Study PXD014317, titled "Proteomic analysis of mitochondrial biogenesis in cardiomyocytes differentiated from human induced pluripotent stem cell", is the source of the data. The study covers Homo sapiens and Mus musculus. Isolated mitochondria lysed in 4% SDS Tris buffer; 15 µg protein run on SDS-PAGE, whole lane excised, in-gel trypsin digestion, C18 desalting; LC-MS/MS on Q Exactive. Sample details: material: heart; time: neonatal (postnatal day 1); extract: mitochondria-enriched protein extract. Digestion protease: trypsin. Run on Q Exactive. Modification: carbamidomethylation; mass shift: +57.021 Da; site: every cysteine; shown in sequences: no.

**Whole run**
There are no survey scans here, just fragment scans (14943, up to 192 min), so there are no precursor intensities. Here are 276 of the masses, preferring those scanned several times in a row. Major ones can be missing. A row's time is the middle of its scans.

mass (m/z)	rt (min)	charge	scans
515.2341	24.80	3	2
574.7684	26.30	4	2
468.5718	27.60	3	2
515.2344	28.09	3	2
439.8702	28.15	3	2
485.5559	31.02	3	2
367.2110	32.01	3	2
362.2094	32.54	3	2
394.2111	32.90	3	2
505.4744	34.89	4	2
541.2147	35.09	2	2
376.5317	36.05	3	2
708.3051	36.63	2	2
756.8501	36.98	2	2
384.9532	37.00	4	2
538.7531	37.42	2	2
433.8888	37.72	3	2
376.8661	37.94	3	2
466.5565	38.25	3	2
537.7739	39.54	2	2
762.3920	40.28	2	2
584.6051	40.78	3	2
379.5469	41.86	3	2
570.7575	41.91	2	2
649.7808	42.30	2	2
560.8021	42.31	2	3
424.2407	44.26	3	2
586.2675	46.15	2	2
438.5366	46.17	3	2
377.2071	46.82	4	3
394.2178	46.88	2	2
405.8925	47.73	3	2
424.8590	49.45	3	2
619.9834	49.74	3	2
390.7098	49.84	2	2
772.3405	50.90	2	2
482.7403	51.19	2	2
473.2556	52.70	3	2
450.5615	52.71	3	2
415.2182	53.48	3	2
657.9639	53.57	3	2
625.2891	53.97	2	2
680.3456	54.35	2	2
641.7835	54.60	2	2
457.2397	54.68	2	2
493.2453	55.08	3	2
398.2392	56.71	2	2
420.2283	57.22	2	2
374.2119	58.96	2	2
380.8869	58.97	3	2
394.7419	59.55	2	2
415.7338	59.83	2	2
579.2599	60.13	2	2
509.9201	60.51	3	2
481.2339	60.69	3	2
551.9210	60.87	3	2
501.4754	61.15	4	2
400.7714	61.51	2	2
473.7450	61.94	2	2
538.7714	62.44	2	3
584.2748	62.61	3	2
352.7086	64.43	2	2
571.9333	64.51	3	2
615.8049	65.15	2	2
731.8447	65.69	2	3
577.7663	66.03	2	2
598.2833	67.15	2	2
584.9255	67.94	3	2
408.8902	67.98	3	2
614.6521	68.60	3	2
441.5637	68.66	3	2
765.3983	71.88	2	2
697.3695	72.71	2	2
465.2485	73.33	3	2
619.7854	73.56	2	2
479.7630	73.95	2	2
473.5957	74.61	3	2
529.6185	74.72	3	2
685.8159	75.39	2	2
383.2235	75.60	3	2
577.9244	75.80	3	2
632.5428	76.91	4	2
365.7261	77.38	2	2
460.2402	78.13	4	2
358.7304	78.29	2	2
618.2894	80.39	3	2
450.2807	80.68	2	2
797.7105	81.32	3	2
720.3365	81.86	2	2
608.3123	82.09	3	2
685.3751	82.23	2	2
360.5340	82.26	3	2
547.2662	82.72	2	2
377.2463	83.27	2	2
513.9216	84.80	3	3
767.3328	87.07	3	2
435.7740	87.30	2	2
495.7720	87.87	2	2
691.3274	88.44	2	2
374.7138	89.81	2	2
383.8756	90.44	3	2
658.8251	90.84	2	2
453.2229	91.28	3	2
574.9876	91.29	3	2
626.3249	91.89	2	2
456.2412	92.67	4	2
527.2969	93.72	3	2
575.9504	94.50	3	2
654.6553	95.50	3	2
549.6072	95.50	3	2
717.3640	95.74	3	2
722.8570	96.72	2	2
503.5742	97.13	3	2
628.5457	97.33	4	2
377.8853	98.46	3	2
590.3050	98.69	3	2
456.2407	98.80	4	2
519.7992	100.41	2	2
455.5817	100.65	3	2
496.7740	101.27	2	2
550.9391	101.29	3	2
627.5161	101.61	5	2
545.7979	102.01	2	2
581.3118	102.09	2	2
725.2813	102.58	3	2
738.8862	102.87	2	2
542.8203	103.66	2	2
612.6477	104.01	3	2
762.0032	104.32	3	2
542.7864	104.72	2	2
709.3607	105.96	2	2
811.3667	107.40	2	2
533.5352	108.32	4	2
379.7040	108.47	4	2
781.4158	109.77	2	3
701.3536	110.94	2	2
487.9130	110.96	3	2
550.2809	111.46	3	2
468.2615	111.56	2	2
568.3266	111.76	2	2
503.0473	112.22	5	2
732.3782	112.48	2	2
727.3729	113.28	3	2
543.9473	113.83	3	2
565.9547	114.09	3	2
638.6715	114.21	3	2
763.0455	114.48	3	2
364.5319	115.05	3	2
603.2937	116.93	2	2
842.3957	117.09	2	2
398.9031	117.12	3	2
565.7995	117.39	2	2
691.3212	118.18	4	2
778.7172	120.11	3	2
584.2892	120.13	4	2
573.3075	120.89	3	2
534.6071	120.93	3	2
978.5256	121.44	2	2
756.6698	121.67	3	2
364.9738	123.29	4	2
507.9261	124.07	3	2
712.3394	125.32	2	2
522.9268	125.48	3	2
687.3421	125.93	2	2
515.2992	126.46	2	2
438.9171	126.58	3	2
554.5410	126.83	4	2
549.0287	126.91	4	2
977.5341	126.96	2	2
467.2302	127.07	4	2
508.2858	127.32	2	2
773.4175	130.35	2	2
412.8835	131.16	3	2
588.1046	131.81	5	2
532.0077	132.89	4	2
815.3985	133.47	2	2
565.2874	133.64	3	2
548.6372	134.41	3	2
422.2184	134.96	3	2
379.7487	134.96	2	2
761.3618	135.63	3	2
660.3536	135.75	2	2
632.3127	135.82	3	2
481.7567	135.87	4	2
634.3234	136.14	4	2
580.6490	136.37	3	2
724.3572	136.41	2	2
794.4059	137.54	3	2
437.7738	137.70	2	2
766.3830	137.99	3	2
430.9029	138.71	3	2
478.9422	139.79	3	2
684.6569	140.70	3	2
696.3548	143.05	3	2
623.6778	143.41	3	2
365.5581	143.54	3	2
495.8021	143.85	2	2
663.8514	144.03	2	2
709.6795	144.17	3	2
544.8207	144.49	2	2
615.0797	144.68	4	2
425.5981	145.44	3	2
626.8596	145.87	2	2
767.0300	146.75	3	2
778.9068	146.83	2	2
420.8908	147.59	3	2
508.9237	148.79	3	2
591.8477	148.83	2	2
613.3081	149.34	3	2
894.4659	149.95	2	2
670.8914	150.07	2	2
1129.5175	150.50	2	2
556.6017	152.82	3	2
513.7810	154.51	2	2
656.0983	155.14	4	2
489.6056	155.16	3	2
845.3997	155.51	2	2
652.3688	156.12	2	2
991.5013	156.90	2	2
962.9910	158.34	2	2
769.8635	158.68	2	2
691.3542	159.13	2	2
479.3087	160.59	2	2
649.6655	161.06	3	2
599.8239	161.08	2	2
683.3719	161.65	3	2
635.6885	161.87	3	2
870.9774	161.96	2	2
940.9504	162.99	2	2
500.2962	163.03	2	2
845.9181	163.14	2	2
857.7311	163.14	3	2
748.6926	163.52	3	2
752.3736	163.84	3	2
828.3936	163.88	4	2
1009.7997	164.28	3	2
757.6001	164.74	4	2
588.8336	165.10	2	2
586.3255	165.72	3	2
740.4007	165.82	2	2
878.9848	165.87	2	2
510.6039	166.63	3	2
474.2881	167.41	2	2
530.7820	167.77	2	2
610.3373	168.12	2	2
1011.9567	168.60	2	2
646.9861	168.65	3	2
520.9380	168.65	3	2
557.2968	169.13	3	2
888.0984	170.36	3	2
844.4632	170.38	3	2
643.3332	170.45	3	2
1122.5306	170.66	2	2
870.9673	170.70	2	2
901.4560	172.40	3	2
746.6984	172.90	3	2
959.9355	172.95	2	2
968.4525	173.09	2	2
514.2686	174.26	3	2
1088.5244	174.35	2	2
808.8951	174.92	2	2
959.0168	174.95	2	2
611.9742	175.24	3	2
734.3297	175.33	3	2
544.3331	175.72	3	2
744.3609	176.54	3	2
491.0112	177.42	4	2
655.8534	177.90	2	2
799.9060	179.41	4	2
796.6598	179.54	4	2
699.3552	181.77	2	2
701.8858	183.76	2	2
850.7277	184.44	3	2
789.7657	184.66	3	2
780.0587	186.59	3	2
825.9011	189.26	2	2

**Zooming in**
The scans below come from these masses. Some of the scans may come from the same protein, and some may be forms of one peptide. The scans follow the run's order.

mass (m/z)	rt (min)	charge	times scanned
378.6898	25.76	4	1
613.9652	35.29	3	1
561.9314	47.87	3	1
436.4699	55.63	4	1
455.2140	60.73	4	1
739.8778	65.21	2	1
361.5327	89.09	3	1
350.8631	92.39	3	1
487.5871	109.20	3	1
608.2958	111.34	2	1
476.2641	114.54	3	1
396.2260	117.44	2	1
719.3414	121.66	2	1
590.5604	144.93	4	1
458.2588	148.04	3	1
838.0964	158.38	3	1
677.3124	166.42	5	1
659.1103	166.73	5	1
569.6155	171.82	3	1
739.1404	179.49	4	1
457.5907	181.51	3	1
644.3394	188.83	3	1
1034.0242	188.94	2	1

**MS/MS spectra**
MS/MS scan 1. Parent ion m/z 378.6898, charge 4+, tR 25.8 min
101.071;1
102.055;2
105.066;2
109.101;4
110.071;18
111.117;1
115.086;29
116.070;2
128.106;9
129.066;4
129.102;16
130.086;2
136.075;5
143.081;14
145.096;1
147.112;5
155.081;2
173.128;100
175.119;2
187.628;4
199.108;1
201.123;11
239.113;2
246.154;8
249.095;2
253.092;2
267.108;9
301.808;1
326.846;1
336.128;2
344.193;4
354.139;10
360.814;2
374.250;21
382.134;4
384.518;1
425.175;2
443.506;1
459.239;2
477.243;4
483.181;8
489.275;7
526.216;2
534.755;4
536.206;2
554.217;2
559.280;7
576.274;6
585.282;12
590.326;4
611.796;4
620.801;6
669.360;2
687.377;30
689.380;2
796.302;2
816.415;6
Assigned peaks: [(147.11, "y1 +K"), (374.25, "y3 +AR"), (187.63, "y3(2+)"), (489.28, "y4 +D"), (590.33, "y5 +T"), (687.38, "y6 +P"), (344.19, "y6(2+)"), (816.42, "y7 +E"), (477.24, "y8(2+) +H"), (534.76, "y9(2+) +D"), (585.28, "y10(2+) +T"), (620.80, "y11(2+) +A"), (201.12, "b2 +SI"), (559.28, "b6"), (129.10, "y1-18"), (130.09, "y1-17"), (669.36, "y6-18"), (576.27, "y10-18(2+)"), (611.80, "y11-18(2+)"), (173.13, "a2"), (115.09, "int(AA-28)"), (143.08, "int(AA)"), (199.11, "int(PT)"), (239.11, "int(HE-28)"), (253.09, "int(DH)"), (267.11, "int(HE)"), (336.13, "int(TDH-18)"), (354.14, "int(TDH)"), (382.13, "int(DHE)"), (425.18, "int(ATDH)"), (483.18, "int(TDHE)"), (102.06, "Imm-E"), (110.07, "Imm-H")]
Call: SIAATDHEPTDARK, confident, 99%
Protein: Glutamyl aminopeptidase (Enpep, P16406)

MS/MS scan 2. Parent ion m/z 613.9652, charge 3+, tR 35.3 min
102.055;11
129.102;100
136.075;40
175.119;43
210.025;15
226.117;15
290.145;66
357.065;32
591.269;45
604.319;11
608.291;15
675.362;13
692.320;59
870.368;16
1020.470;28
Assigned peaks: [(175.12, "y1 +R"), (290.15, "y2 +D"), (591.27, "y5 +SVD"), (692.32, "y6 +T"), (604.32, "b5"), (675.36, "b6 +A"), (1020.47, "b9 +TED"), (608.29, "prec-17(3+)"), (102.06, "Imm-E"), (136.08, "Imm-Y")]
Call: RGQVYATEDKTSVDDR, fairly confident, 90%
Protein: Popeye domain-containing protein 1 (Popdc1, Q9ES83)

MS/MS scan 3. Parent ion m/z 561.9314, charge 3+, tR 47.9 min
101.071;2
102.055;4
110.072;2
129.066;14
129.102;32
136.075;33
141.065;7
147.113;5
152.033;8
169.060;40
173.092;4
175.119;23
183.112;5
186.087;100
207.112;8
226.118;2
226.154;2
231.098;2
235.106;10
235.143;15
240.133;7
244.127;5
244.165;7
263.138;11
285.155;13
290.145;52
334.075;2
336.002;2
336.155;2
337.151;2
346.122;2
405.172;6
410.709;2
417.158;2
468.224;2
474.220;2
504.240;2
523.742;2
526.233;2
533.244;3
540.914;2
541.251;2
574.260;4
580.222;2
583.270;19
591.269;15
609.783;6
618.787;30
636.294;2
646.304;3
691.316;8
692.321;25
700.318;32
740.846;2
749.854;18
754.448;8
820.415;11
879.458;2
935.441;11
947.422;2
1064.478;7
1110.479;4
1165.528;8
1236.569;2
Compared with scan 2, this peptide measures about 156.10 Da lighter. Shared peaks include that scan's y1, y2, y5 and y6.
Assigned peaks: [(175.12, "y1 +R"), (290.15, "y2 +D"), (405.17, "y3 +D"), (504.24, "y4 +V"), (591.27, "y5 +S"), (692.32, "y6 +T"), (820.42, "y7 +K"), (410.71, "y7(2+)"), (935.44, "y8 +D"), (468.22, "y8(2+)"), (1064.48, "y9 +E"), (1165.53, "y10 +T"), (583.27, "y10(2+)"), (1236.57, "y11 +A"), (618.79, "y11(2+)"), (700.32, "y12(2+) +Y"), (749.85, "y13(2+) +V"), (186.09, "b2 +GQ"), (285.16, "b3 +V"), (523.74, "y9-18(2+)"), (574.26, "y10-18(2+)"), (609.78, "y11-18(2+)"), (691.32, "y12-18(2+)"), (740.85, "y13-18(2+)"), (169.06, "b2-17"), (173.09, "int(AT)"), (207.11, "int(YA-28)"), (231.10, "int(TE)"), (235.11, "int(YA)"), (235.14, "int(VY-28)"), (244.13, "int(DK)"), (263.14, "int(VY)"), (336.16, "int(YAT)"), (346.12, "int(TED)"), (417.16, "int(ATED)"), (474.22, "int(TEDK)"), (101.07, "Imm-Q"), (102.06, "Imm-E"), (136.08, "Imm-Y")]
Call: GQVYATEDKTSVDDR, confident, 99%
Protein: Popeye domain-containing protein 1 (Popdc1, Q9ES83)

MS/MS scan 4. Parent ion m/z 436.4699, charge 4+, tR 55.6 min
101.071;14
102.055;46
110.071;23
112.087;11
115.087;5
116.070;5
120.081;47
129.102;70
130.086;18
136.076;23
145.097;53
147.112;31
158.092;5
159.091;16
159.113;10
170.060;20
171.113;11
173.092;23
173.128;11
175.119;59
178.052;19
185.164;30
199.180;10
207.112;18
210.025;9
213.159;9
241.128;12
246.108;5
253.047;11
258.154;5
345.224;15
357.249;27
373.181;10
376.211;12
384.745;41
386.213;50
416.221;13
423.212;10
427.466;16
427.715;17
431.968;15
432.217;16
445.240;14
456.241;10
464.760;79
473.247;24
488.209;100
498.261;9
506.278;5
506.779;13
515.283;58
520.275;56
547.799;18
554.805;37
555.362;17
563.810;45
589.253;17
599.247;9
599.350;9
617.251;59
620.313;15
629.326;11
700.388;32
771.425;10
Assigned peaks: [(175.12, "y1 +R"), (345.22, "y3 +GI"), (555.36, "y5 +PL"), (384.75, "y7(2+) +GR"), (464.76, "y8(2+) +C"), (515.28, "y9(2+) +T"), (563.81, "y10(2+) +P"), (376.21, "y10(3+)"), (258.15, "b2 +TR"), (373.18, "b3 +D"), (488.21, "b4 +D"), (617.25, "b5 +E"), (158.09, "y1-17"), (456.24, "y8-17(2+)"), (506.28, "y9-18(2+)"), (554.81, "y10-18(2+)"), (241.13, "b2-17"), (589.25, "a5"), (431.97, "prec-18(4+)"), (432.22, "prec-17(4+)"), (171.11, "int(LG)"), (102.06, "Imm-E"), (112.09, "Imm-R-17")]
Call: TRDDEPTCGRPLGIR, confident, 99%
Protein: Adipocyte plasma membrane-associated protein (Apmap, Q9D7N9)

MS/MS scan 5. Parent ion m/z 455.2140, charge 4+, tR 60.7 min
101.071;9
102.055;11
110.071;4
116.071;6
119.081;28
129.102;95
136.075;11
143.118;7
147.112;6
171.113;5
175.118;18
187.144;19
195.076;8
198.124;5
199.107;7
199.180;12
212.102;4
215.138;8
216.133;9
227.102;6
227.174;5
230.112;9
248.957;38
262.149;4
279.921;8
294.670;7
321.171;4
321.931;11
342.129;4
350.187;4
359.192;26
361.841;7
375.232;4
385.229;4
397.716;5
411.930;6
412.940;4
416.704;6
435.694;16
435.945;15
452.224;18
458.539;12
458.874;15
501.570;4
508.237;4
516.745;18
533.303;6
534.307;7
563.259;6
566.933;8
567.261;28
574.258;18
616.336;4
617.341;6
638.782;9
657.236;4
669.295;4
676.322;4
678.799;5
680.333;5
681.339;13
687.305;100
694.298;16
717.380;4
Assigned peaks: [(175.12, "y1 +R"), (294.67, "y4(2+) +WAR"), (717.38, "y5 +E"), (359.19, "y5(2+)"), (416.70, "y6(2+) +D"), (452.22, "y7(2+) +A"), (516.75, "y8(2+) +E"), (574.26, "y9(2+) +D"), (638.78, "y10(2+) +E"), (687.31, "y11(2+) +P"), (458.54, "y11(3+)"), (230.11, "b2 +TQ"), (385.23, "y3-17"), (350.19, "y5-18(2+)"), (678.80, "y11-17(2+)"), (212.10, "b2-18"), (342.13, "int(PED)"), (657.24, "int(PEDEAD)"), (101.07, "Imm-Q"), (102.06, "Imm-E"), (458.87, "y11(3+) 13C")]
Call: TQSKPEDEADEWARR, confident, 99%
Protein: LIM domain-binding protein 3 (Ldb3, Q9JKS4)

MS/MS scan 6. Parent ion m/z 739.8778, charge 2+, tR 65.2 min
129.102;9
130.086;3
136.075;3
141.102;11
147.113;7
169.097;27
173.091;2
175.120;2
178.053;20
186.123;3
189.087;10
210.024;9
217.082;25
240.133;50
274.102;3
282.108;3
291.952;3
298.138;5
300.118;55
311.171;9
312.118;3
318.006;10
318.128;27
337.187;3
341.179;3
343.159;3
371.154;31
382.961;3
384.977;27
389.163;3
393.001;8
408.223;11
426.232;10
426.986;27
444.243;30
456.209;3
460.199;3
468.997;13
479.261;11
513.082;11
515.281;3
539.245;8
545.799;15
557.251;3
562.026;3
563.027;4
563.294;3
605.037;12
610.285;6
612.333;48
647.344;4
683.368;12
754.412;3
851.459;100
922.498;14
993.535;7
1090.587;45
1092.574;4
Assigned peaks: [(147.11, "y1 +K"), (444.24, "y4 +PAE"), (515.28, "y5 +A"), (612.33, "y6 +P"), (683.37, "y7 +A"), (754.41, "y8 +A"), (851.46, "y9 +P"), (426.23, "y9(2+)"), (922.50, "y10 +A"), (993.54, "y11 +A"), (1090.59, "y12 +P"), (545.80, "y12(2+)"), (217.08, "b2 +SE"), (318.13, "b3 +T"), (389.16, "b4 +A"), (557.25, "b6 +PA"), (129.10, "y1-18"), (130.09, "y1-17"), (300.12, "b3-18"), (371.15, "b4-18"), (539.25, "b6-18"), (610.29, "b7-18"), (189.09, "a2"), (141.10, "int(AP-28)"), (169.10, "int(AP)"), (173.09, "int(TA)"), (240.13, "int(APA)"), (298.14, "int(PAE)"), (311.17, "int(APAA)"), (337.19, "int(PAAP)"), (341.18, "int(TAPA)"), (408.22, "int(PAAPA)"), (479.26, "int(PAAPAA)")]
Call: SETAPAAPAAPAPAEK, confident, 99%
Protein: Histone H1.4 (H1-4, P43274)

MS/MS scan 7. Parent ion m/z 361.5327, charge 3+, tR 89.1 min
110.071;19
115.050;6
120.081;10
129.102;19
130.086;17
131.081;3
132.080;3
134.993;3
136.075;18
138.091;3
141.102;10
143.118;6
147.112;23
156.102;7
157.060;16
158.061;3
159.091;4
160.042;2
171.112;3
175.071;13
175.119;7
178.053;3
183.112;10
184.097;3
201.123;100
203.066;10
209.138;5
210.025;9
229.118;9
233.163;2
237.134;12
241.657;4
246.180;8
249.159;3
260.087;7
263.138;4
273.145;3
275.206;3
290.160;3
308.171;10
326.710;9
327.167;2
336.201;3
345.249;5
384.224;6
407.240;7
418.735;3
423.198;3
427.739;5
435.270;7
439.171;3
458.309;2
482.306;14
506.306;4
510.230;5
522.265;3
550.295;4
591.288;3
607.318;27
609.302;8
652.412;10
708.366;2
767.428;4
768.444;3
Assigned peaks: [(147.11, "y1 +K"), (246.18, "y2 +V"), (345.25, "y3 +V"), (482.31, "y4 +H"), (241.66, "y4(2+)"), (652.41, "y6 +GI"), (326.71, "y6(2+)"), (384.22, "y7(2+) +D"), (427.74, "y8(2+) +S"), (229.12, "b2 +DL"), (129.10, "y1-18"), (130.09, "y1-17"), (418.74, "y8-18(2+)"), (201.12, "a2"), (143.12, "int(GI-28)"), (171.11, "int(GI)"), (175.07, "int(SD-28)"), (203.07, "int(SD)"), (209.14, "int(HV-28)"), (237.13, "int(HV)"), (260.09, "int(SDG)"), (308.17, "int(GIH)"), (336.20, "int(HVV)"), (407.24, "int(GIHV)"), (423.20, "int(DGIH)"), (110.07, "Imm-H")]
Call: DLSDGIHVVK, confident, 99%
Protein: Cytoskeleton-associated protein 4 (CKAP4, Q07065, Homo sapiens)

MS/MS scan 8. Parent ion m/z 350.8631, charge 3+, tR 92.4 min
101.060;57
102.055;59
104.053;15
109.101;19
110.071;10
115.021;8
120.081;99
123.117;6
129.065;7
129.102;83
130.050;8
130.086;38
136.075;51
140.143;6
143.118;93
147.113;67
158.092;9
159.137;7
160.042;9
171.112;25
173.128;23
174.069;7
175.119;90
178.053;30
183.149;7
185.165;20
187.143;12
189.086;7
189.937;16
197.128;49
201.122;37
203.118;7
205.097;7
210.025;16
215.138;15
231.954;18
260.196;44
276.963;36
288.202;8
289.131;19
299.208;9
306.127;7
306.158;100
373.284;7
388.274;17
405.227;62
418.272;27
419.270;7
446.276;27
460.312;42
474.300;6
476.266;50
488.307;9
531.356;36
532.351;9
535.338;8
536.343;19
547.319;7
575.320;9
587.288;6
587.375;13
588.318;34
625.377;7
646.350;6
Assigned peaks: [(175.12, "y1 +R"), (306.16, "y2 +M"), (405.23, "y3 +V"), (203.12, "y3(2+)"), (476.27, "y4 +A"), (299.21, "b3 +KIG"), (446.28, "b4 +F"), (575.32, "b5 +E"), (646.35, "b6 +A"), (158.09, "y1-17"), (289.13, "y2-17"), (587.29, "y5-18"), (547.32, "a5"), (102.06, "Imm-E"), (104.05, "Imm-M"), (120.08, "Imm-F")]
Call: KIGFEAVMR, confident, 99%
Protein: Protein transport protein Sec24A (Sec24a, Q3U2P1) (or a close relative)

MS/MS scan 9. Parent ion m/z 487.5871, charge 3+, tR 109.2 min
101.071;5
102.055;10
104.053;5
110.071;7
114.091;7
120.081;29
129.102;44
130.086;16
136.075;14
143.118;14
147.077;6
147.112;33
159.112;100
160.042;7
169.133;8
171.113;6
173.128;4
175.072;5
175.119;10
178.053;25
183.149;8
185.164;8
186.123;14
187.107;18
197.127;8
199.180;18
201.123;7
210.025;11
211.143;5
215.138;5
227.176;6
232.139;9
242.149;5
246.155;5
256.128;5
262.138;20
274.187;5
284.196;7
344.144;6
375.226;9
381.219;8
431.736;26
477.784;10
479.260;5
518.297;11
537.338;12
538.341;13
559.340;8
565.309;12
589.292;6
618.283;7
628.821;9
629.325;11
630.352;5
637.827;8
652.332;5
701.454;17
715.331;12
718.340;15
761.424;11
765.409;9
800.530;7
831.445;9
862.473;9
Assigned peaks: [(147.11, "y1 +K"), (262.14, "y2 +D"), (375.23, "y3 +L"), (831.45, "y7"), (637.83, "y11(2+)"), (187.11, "b2 +SV"), (129.10, "y1-18"), (130.09, "y1-17"), (628.82, "y11-18(2+)"), (159.11, "a2"), (344.14, "int(IDD)"), (102.06, "Imm-E"), (629.33, "y11-18(2+) 13C")]
Call: SVEEGKIDDILDK, fairly confident, 90%
Protein: Synapse-associated protein 1 (Syap1, Q9D5V6)

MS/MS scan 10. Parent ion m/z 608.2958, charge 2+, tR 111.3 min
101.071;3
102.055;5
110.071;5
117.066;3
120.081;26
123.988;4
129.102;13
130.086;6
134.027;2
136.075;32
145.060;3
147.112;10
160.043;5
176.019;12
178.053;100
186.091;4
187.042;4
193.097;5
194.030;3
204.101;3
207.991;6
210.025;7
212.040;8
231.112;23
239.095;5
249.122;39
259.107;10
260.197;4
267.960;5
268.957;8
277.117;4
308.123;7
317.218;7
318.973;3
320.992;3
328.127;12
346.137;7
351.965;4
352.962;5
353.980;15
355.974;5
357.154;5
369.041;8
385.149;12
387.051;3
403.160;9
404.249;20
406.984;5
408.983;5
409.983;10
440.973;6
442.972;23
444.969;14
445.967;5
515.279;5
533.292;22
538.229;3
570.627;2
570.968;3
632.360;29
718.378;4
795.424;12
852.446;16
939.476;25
Assigned peaks: [(147.11, "y1 +K"), (260.20, "y2 +L"), (317.22, "y3 +G"), (404.25, "y4 +S"), (533.29, "y5 +E"), (632.36, "y6 +V"), (795.42, "y7 +Y"), (852.45, "y8 +G"), (939.48, "y9 +S"), (277.12, "b2 +EF"), (129.10, "y1-18"), (130.09, "y1-17"), (515.28, "y5-18"), (259.11, "b2-18"), (346.14, "b3-18"), (403.16, "b4-18"), (102.06, "a1"), (249.12, "a2"), (117.07, "int(SG-28)"), (145.06, "int(SG)"), (308.12, "int(SGY)"), (120.08, "Imm-F"), (136.08, "Imm-Y")]
Call: EFSGYVESGLK, confident, 99%
Protein: Annexin A7 (Anxa7, Q07076)

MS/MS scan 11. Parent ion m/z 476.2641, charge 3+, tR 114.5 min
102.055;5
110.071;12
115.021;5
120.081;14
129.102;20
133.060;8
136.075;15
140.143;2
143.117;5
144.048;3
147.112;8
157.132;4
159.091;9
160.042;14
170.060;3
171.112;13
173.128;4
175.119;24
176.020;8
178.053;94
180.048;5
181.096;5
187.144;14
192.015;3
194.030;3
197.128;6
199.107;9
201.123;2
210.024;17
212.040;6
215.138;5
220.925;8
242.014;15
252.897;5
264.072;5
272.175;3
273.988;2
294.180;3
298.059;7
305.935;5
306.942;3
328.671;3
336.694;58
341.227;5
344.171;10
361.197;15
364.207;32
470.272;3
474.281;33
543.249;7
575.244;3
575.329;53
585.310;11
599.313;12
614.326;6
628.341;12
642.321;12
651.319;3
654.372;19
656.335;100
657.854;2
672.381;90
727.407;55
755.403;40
Assigned peaks: [(175.12, "y1 +R"), (361.20, "y2 +W"), (474.28, "y3 +L"), (575.33, "y4 +T"), (672.38, "y5 +P"), (336.69, "y5(2+)"), (341.23, "b3 +IAR"), (470.27, "b4 +E"), (599.31, "b5 +E"), (656.34, "b6 +G"), (328.67, "b6(2+)"), (755.40, "b7 +V"), (344.17, "y2-17"), (654.37, "y5-18"), (157.13, "a2"), (628.34, "a6"), (727.41, "a7"), (171.11, "int(PT-28)"), (181.10, "int(PT-18)"), (187.14, "int(TL-28)"), (197.13, "int(VP)"), (199.11, "int(PT)"), (215.14, "int(TL)"), (102.06, "Imm-E"), (159.09, "Imm-W")]
Call: IAREEGVPTLWR, confident, 99%
Protein: Mitochondrial 2-oxoglutarate/malate carrier protein (Slc25a11, Q9CR62)

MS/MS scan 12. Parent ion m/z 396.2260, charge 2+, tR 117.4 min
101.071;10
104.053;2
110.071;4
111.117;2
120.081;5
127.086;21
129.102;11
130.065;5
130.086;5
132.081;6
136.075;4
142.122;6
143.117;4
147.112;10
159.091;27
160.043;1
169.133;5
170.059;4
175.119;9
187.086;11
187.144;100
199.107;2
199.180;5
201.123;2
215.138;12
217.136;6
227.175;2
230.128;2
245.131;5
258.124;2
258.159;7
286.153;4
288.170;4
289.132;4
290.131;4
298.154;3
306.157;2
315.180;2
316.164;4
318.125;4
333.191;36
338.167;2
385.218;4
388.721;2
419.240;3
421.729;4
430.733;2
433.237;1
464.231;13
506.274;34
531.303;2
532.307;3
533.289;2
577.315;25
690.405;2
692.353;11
Assigned peaks: [(175.12, "y1 +R"), (333.19, "y3 +AS"), (464.23, "y4 +M"), (577.32, "y5 +L"), (690.41, "y6 +L"), (215.14, "b2 +TL"), (315.18, "y3-18"), (316.16, "y3-17"), (187.14, "a2"), (199.18, "int(LL-28)"), (227.18, "int(LL)"), (245.13, "int(LM)"), (104.05, "Imm-M")]
Call: TLLMASR, fairly confident, 85%; or something unlisted, doubtful, 15%
Protein: Cgn protein (Cgn, Q32NZ7)

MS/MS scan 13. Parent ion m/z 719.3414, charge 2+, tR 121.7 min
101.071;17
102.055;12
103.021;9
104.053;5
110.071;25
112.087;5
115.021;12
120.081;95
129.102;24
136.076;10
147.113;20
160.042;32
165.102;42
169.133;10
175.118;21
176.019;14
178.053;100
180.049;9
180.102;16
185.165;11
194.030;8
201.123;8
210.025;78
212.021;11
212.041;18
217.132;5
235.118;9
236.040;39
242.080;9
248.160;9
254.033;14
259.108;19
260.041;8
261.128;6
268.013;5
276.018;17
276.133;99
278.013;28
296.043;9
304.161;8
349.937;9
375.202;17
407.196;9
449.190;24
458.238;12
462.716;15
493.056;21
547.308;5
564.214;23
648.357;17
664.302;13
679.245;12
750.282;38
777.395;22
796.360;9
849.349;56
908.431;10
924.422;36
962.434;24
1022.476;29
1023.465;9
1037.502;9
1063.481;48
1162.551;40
Assigned peaks: [(175.12, "y1 +R"), (449.19, "y3 +NC"), (564.21, "y4 +D"), (679.25, "y5 +D"), (750.28, "y6 +A"), (849.35, "y7 +V"), (962.43, "y8 +I"), (1063.48, "y9 +T"), (1162.55, "y10 +V"), (276.13, "b2 +FQ"), (375.20, "b3 +V"), (259.11, "b2-17"), (458.24, "b4-18"), (101.07, "Imm-Q"), (112.09, "Imm-R-17"), (120.08, "Imm-F")]
Call: FQVTIVADDNCR, confident, 99%
Protein: Popeye domain-containing protein 1 (Popdc1, Q9ES83)

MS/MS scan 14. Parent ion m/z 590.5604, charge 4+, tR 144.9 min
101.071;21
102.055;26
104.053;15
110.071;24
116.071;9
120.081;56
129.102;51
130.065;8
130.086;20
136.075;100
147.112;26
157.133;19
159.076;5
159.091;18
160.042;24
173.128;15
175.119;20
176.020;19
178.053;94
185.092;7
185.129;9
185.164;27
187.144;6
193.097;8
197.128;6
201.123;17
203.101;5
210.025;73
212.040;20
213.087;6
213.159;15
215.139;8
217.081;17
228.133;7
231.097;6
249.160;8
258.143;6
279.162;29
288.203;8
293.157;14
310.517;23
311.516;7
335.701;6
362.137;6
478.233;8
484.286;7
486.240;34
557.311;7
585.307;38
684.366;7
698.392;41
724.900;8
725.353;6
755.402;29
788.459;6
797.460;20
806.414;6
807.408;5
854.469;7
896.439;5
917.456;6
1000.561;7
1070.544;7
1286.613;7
Assigned peaks: [(147.11, "y1 +K"), (484.29, "y4 +SHL"), (684.37, "y6 +AE"), (755.40, "y7 +A"), (854.47, "y8 +V"), (1070.54, "y10 +SE"), (1286.61, "y12 +SE"), (486.24, "b4"), (585.31, "b5 +V"), (293.16, "b5(2+)"), (698.39, "b6 +L"), (797.46, "b7 +V"), (129.10, "y1-18"), (130.09, "y1-17"), (557.31, "a5"), (102.06, "Imm-E"), (110.07, "Imm-H"), (136.08, "Imm-Y")]
Call: TRNNVLVLYSESEVAAESHLK, confident, 99%
Protein: Protein disulfide-isomerase A5 (Pdia5, Q921X9)

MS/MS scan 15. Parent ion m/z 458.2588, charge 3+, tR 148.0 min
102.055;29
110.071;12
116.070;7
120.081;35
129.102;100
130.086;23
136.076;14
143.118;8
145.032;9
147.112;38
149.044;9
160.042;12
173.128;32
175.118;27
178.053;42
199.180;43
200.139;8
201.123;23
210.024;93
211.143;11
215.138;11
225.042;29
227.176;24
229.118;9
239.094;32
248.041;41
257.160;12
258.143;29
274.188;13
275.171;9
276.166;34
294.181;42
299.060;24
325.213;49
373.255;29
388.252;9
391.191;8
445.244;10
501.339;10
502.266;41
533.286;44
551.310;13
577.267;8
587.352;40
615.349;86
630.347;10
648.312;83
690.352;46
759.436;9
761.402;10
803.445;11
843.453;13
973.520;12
Assigned peaks: [(147.11, "y1 +K"), (275.17, "y2 +Q"), (388.25, "y3 +I"), (501.34, "y4 +L"), (973.52, "y8"), (551.31, "y9(2+) +K"), (630.35, "y11(2+) +SA"), (201.12, "b2 +LS"), (258.14, "b5(2+) +AKD"), (129.10, "y1-18"), (130.09, "y1-17"), (257.16, "y2-18"), (173.13, "a2"), (102.06, "Imm-E")]
Call: LSAKDVEELIQK, confident, 99%
Protein: Isoform 7 of PALM2-AKAP2 fusion protein (Pakap, O54931-7)

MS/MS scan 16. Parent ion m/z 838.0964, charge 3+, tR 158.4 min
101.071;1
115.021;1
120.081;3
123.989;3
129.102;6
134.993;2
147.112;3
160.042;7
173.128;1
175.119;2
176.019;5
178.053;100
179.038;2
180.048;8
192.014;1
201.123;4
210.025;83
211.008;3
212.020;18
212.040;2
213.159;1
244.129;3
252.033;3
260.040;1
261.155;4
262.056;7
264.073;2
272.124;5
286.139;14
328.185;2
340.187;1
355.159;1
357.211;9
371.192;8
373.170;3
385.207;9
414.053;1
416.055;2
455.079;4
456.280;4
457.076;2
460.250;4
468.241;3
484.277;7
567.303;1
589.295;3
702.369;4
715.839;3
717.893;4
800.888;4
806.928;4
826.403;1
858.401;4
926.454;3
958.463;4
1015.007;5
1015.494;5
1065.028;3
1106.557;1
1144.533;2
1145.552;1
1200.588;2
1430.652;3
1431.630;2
Assigned peaks: [(147.11, "y1 +K"), (261.16, "y2 +N"), (460.25, "y4 +AQ"), (589.30, "y5 +E"), (702.37, "y6 +L"), (1144.53, "y10"), (1430.65, "y13 +SAQ"), (715.84, "y13(2+)"), (800.89, "y15(2+) +GI"), (858.40, "y16(2+) +D"), (958.46, "y18(2+) +SI"), (1015.01, "y19(2+) +L"), (286.14, "b3 +IGD"), (385.21, "b4 +V"), (484.28, "b5 +V"), (129.10, "y1-18"), (244.13, "y2-17"), (826.40, "y16-64(2+)"), (357.21, "a4"), (456.28, "a5"), (101.07, "Imm-Q")]
Call: IGDVVLSIDGISAQGM[+15.9949]THLEAQNK, confident, 99%
Protein: PDZ and LIM domain protein 5 (Pdlim5, Q8CI51)

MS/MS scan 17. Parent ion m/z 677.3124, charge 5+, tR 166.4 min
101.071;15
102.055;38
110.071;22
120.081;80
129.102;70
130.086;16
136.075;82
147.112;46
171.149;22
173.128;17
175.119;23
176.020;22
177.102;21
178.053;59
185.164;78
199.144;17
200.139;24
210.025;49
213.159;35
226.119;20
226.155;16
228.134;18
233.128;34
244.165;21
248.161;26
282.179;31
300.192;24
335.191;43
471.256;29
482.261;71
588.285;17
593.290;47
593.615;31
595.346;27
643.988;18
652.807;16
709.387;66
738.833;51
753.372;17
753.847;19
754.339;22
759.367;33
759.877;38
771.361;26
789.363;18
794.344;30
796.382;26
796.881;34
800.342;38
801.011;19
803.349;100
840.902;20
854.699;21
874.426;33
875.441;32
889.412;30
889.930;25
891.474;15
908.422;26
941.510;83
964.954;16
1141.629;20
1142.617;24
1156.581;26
Assigned peaks: [(147.11, "y1 +K"), (248.16, "y2 +T"), (335.19, "y3 +S"), (482.26, "y4 +F"), (595.35, "y5 +L"), (709.39, "y6 +N"), (759.37, "y12(2+)"), (840.90, "y13(2+) +Y"), (593.29, "y14(3+) +P"), (226.16, "b2 +KP"), (891.47, "b8"), (588.29, "b10(2+) +HM[+15.9949]"), (652.81, "b11(2+) +E"), (738.83, "b13(2+) +DG"), (803.35, "b14(2+) +E"), (129.10, "y1-18"), (130.09, "y1-17"), (794.34, "b14-18(2+)"), (200.14, "int(IN-28)"), (228.13, "int(IN)"), (102.06, "Imm-E"), (110.07, "Imm-H"), (120.08, "Imm-F"), (136.08, "Imm-Y")]
Call: KPFGNSLFHM[+15.9949]EDGEPYCEKDYINLFSTK, confident, 99%
Protein: LIM domain-binding protein 3 (Ldb3, Q9JKS4)

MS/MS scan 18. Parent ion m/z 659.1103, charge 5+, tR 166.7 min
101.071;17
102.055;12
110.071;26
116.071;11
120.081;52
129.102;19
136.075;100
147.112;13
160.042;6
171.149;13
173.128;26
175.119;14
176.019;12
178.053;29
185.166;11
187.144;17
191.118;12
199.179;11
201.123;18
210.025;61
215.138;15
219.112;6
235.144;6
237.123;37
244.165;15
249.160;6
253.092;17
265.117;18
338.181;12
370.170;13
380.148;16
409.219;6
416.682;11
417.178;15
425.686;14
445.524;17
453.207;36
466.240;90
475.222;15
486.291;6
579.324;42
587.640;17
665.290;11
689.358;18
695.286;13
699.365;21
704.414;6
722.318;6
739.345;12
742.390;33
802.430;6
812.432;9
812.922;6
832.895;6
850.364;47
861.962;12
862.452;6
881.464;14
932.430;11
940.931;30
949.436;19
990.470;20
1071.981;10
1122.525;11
Assigned peaks: [(175.12, "y1 +R"), (409.22, "y3 +SF"), (466.24, "y4 +G"), (579.32, "y5 +L"), (742.39, "y6 +Y"), (832.90, "y14(2+)"), (940.93, "y16(2+) +SE"), (990.47, "y17(2+) +V"), (1122.53, "y19(2+) +TY"), (201.12, "b2 +SL"), (338.18, "b3 +H"), (453.21, "b4 +D"), (665.29, "b6 +PD"), (722.32, "b7 +G"), (850.36, "b8 +Q"), (425.69, "b8(2+)"), (949.44, "b9 +V"), (475.22, "b9(2+)"), (416.68, "b8-18(2+)"), (417.18, "b8-17(2+)"), (173.13, "a2"), (237.12, "int(TY-28)"), (253.09, "int(HD)"), (265.12, "int(TY)"), (101.07, "Imm-Q"), (102.06, "Imm-E"), (110.07, "Imm-H"), (120.08, "Imm-F"), (136.08, "Imm-Y")]
Call: SLHDPDGQVVTYVSEAHEHDGYLYLGSFR, confident, 99%
Protein: Adipocyte plasma membrane-associated protein (Apmap, Q9D7N9)

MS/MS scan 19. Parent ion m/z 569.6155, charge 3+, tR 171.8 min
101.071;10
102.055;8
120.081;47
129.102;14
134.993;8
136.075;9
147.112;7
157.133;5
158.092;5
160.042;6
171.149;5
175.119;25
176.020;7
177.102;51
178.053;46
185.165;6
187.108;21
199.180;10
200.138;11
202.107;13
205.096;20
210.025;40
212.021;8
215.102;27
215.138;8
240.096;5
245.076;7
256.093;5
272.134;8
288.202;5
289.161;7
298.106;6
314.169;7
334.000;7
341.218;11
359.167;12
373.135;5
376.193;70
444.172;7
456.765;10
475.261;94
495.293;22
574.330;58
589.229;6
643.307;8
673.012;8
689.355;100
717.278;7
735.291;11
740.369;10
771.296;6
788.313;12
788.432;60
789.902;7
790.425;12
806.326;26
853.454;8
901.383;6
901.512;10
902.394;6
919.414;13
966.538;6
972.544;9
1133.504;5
Assigned peaks: [(175.12, "y1 +R"), (289.16, "y2 +N"), (376.19, "y3 +S"), (475.26, "y4 +V"), (574.33, "y5 +V"), (689.36, "y6 +D"), (901.51, "y8 +IV"), (972.54, "y9 +A"), (205.10, "b2 +GF"), (735.29, "b7"), (806.33, "b8 +A"), (919.41, "b9 +I"), (1133.50, "b11 +VD"), (158.09, "y1-17"), (272.13, "y2-17"), (359.17, "y3-17"), (589.23, "b6-18"), (717.28, "b7-18"), (788.31, "b8-18"), (902.39, "b9-17"), (177.10, "a2"), (187.11, "int(VS)"), (215.10, "int(VD)"), (245.08, "int(DE)"), (314.17, "int(VDV)"), (373.14, "int(DEQ)"), (444.17, "int(DEQA)"), (101.07, "Imm-Q"), (102.06, "Imm-E"), (120.08, "Imm-F")]
Call: GFGTDEQAIVDVVSNR, confident, 99%
Protein: Annexin A7 (Anxa7, Q07076)

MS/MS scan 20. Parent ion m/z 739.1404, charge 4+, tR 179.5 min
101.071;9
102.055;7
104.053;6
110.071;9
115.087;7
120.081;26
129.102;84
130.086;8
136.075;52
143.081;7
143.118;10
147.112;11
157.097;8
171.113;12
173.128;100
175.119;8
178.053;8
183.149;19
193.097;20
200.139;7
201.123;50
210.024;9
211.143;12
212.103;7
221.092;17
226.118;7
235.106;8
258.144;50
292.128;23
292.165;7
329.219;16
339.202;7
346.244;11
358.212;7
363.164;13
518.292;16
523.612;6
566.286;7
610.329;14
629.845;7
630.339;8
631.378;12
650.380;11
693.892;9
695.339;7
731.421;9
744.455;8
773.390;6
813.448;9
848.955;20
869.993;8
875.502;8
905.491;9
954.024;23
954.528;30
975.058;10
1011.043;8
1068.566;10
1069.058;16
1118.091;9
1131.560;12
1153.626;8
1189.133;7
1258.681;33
Assigned peaks: [(147.11, "y1 +K"), (346.24, "y3 +AK"), (518.29, "y5 +GD"), (631.38, "y6 +L"), (744.46, "y7 +L"), (875.50, "y8 +M"), (1258.68, "y12"), (629.85, "y12(2+)"), (693.89, "y13(2+) +K"), (848.96, "y15(2+) +FY"), (905.49, "y16(2+) +I"), (954.02, "y17(2+) +P"), (1011.04, "y18(2+) +N"), (1068.57, "y19(2+) +D"), (1118.09, "y20(2+) +V"), (1189.13, "y22(2+) +AA"), (201.12, "b2 +SL"), (258.14, "b3 +G"), (129.10, "y1-18"), (130.09, "y1-17"), (329.22, "y3-17"), (339.20, "b4-18"), (173.13, "a2"), (115.09, "int(AA-28)"), (143.08, "int(AA)"), (143.12, "int(LG-28)"), (157.10, "int(GV)"), (171.11, "int(LG)"), (183.15, "int(PI-28)"), (193.10, "int(GY-28)"), (200.14, "int(AK)"), (211.14, "int(PI)"), (212.10, "int(NP)"), (221.09, "int(GY)"), (235.11, "int(YA)"), (292.13, "int(GYA)"), (292.17, "int(YK)"), (358.21, "int(PIF)"), (363.16, "int(GYAA)"), (104.05, "Imm-M"), (120.08, "Imm-F"), (136.08, "Imm-Y"), (954.53, "y17(2+) 13C"), (1069.06, "y19(2+) 13C")]
Call: SLGVGYAAVDNPIFYKPNTAMLLGDAKK, confident, 99%
Protein: NAD(P) transhydrogenase, mitochondrial (Nnt, Q61941)

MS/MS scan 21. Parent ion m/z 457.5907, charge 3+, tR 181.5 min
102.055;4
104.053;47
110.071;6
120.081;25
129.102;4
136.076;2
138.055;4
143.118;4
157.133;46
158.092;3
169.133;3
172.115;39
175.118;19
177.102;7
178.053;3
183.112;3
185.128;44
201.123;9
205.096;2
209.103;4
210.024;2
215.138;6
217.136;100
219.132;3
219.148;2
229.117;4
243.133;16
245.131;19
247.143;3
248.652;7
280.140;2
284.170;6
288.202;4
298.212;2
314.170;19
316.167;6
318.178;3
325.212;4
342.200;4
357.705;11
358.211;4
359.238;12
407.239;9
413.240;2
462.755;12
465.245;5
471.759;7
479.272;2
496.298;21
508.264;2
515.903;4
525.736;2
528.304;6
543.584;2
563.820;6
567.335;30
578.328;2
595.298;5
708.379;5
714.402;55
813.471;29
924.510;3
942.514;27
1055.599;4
Assigned peaks: [(175.12, "y1 +R"), (288.20, "y2 +L"), (359.24, "y3 +A"), (496.30, "y4 +H"), (248.65, "y4(2+)"), (567.34, "y5 +A"), (284.17, "y5(2+)"), (714.40, "y6 +F"), (357.71, "y6(2+)"), (813.47, "y7 +V"), (407.24, "y7(2+)"), (942.51, "y8 +E"), (471.76, "y8(2+)"), (1055.60, "y9 +L"), (528.30, "y9(2+)"), (563.82, "y10(2+) +A"), (245.13, "b2 +ML"), (316.17, "b3 +A"), (158.09, "y1-17"), (479.27, "y4-17"), (924.51, "y8-18"), (462.76, "y8-18(2+)"), (217.14, "a2"), (157.13, "int(LA-28)"), (185.13, "int(LA)"), (201.12, "int(EV-28)"), (209.10, "int(AH)"), (215.14, "int(LE-28)"), (219.15, "int(VF-28)"), (229.12, "int(EV)"), (243.13, "int(LE)"), (247.14, "int(VF)"), (280.14, "int(AHA)"), (298.21, "int(LAL)"), (314.17, "int(ALE)"), (318.18, "int(VFA)"), (342.20, "int(LEV)"), (413.24, "int(ALEV)"), (102.06, "Imm-E"), (104.05, "Imm-M"), (110.07, "Imm-H"), (120.08, "Imm-F")]
Call: MLALEVFAHALR, confident, 99%
Protein: Heat shock 70 kDa protein 12B (Hspa12b, Q9CZJ2)

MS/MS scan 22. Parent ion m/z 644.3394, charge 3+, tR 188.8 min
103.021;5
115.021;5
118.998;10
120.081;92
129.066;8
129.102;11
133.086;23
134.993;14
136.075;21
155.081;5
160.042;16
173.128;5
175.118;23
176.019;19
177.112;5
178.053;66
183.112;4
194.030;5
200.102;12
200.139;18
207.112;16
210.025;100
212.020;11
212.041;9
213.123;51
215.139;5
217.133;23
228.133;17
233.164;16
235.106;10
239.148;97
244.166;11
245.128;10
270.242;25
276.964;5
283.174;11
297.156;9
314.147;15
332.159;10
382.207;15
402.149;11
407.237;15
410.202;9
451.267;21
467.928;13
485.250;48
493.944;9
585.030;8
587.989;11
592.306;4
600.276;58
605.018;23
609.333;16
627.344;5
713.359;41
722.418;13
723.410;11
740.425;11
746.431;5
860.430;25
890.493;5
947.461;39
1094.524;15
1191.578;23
Assigned peaks: [(175.12, "y1 +R"), (485.25, "y3 +FY"), (600.28, "y4 +D"), (713.36, "y5 +I"), (860.43, "y6 +F"), (947.46, "y7 +S"), (1094.52, "y8 +F"), (1191.58, "y9 +P"), (129.07, "b2 +AG"), (200.10, "b3 +A"), (627.34, "b7"), (740.43, "b8 +L"), (410.20, "b5-17"), (609.33, "b7-18"), (722.42, "b8-18"), (314.15, "int(PFS-18)"), (332.16, "int(PFS)"), (120.08, "Imm-F"), (136.08, "Imm-Y")]
Call: AGALNISLPFSFIDFYR, confident, 99%
Protein: Heat shock 70 kDa protein 12B (Hspa12b, Q9CZJ2)

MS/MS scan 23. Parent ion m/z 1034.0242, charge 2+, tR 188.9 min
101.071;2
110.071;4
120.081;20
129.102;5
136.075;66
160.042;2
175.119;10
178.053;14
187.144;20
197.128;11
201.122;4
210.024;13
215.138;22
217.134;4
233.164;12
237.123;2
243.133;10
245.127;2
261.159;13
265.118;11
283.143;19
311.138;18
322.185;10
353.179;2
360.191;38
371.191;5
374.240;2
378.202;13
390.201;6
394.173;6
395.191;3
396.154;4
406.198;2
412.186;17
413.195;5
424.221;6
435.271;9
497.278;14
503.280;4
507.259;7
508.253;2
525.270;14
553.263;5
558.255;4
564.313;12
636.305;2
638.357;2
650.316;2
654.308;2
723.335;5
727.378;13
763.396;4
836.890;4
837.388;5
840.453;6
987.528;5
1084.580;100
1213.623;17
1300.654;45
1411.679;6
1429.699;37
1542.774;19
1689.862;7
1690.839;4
Assigned peaks: [(175.12, "y1 +R"), (322.19, "y2 +F"), (435.27, "y3 +I"), (564.31, "y4 +E"), (727.38, "y5 +Y"), (840.45, "y6 +L"), (987.53, "y7 +F"), (1084.58, "y8 +P"), (1213.62, "y9 +E"), (1300.65, "y10 +S"), (1429.70, "y11 +E"), (1542.77, "y12 +L"), (1689.86, "y13 +F"), (215.14, "b2 +LT"), (378.20, "b3 +Y"), (525.27, "b4 +F"), (638.36, "b5 +L"), (1411.68, "y11-18"), (197.13, "b2-18"), (360.19, "b3-18"), (507.26, "b4-18"), (187.14, "a2"), (497.28, "a4"), (217.13, "int(PF-28)"), (233.16, "int(FL-28)"), (237.12, "int(TY-28)"), (243.13, "int(LE)"), (245.13, "int(PF)"), (261.16, "int(FL)"), (265.12, "int(TY)"), (283.14, "int(YF-28)"), (311.14, "int(YF)"), (390.20, "int(FLE)"), (394.17, "int(TYF-18)"), (406.20, "int(LYE)"), (412.19, "int(TYF)"), (424.22, "int(YFL)"), (553.26, "int(YFLE)"), (650.32, "int(PFLYE)"), (763.40, "int(PFLYEI)"), (120.08, "Imm-F"), (136.08, "Imm-Y")]
Call: LTYFLESEPFLYEIFR, confident, 99%
Protein: Popeye domain-containing protein 1 (Popdc1, Q9ES83)

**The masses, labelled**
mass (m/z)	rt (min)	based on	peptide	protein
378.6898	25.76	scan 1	SIAATDHEPTDARK	Enpep
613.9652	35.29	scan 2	RGQVYATEDKTSVDDR	Popdc1
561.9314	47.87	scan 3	GQVYATEDKTSVDDR	Popdc1
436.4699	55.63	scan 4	TRDDEPTCGRPLGIR	Apmap
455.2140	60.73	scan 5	TQSKPEDEADEWARR	Ldb3
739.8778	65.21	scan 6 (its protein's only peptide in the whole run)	SETAPAAPAAPAPAEK	H1-4 (rests on one peptide)
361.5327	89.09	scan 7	DLSDGIHVVK	CKAP4
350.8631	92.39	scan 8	KIGFEAVMR	Sec24a (or a close relative)
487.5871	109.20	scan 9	SVEEGKIDDILDK	Syap1
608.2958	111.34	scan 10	EFSGYVESGLK	Anxa7
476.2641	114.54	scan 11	IAREEGVPTLWR	Slc25a11
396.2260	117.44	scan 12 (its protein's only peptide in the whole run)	TLLMASR	Cgn (rests on one peptide)
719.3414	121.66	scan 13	FQVTIVADDNCR	Popdc1
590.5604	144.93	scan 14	TRNNVLVLYSESEVAAESHLK	Pdia5
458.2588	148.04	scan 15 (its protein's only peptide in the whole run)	LSAKDVEELIQK	Pakap (rests on one peptide)
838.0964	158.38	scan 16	IGDVVLSIDGISAQGM[+15.9949]THLEAQNK	Pdlim5
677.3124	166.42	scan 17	KPFGNSLFHM[+15.9949]EDGEPYCEKDYINLFSTK	Ldb3
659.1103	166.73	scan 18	SLHDPDGQVVTYVSEAHEHDGYLYLGSFR	Apmap
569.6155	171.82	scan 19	GFGTDEQAIVDVVSNR	Anxa7
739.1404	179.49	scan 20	SLGVGYAAVDNPIFYKPNTAMLLGDAKK	Nnt
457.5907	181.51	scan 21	MLALEVFAHALR	Hspa12b
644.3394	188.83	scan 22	AGALNISLPFSFIDFYR	Hspa12b
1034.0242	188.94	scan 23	LTYFLESEPFLYEIFR	Popdc1

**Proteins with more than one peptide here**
- Scans 2, 3, 13 and 23: 4 peptides of Popeye domain-containing protein 1 (Popdc1, Q9ES83). These scans cover residues 157-172, 215-226 and 235-250 of its 358 residues.
- Scans 4 and 18: 2 peptides of Adipocyte plasma membrane-associated protein (Apmap, Q9D7N9). These scans cover residues 141-155 and 375-403 of its 415 residues.
- Scans 5 and 17: 2 peptides of LIM domain-binding protein 3 (Ldb3, Q9JKS4). These scans cover residues 249-263 and 637-664 of its 723 residues.
- Scans 10 and 19: 2 peptides of Annexin A7 (Anxa7, Q07076). These scans cover residues 175-190 and 373-383 of its 463 residues.
- Scans 21 and 22: 2 peptides of Heat shock 70 kDa protein 12B (Hspa12b, Q9CZJ2). These scans cover residues 167-178 and 403-419 of its 685 residues.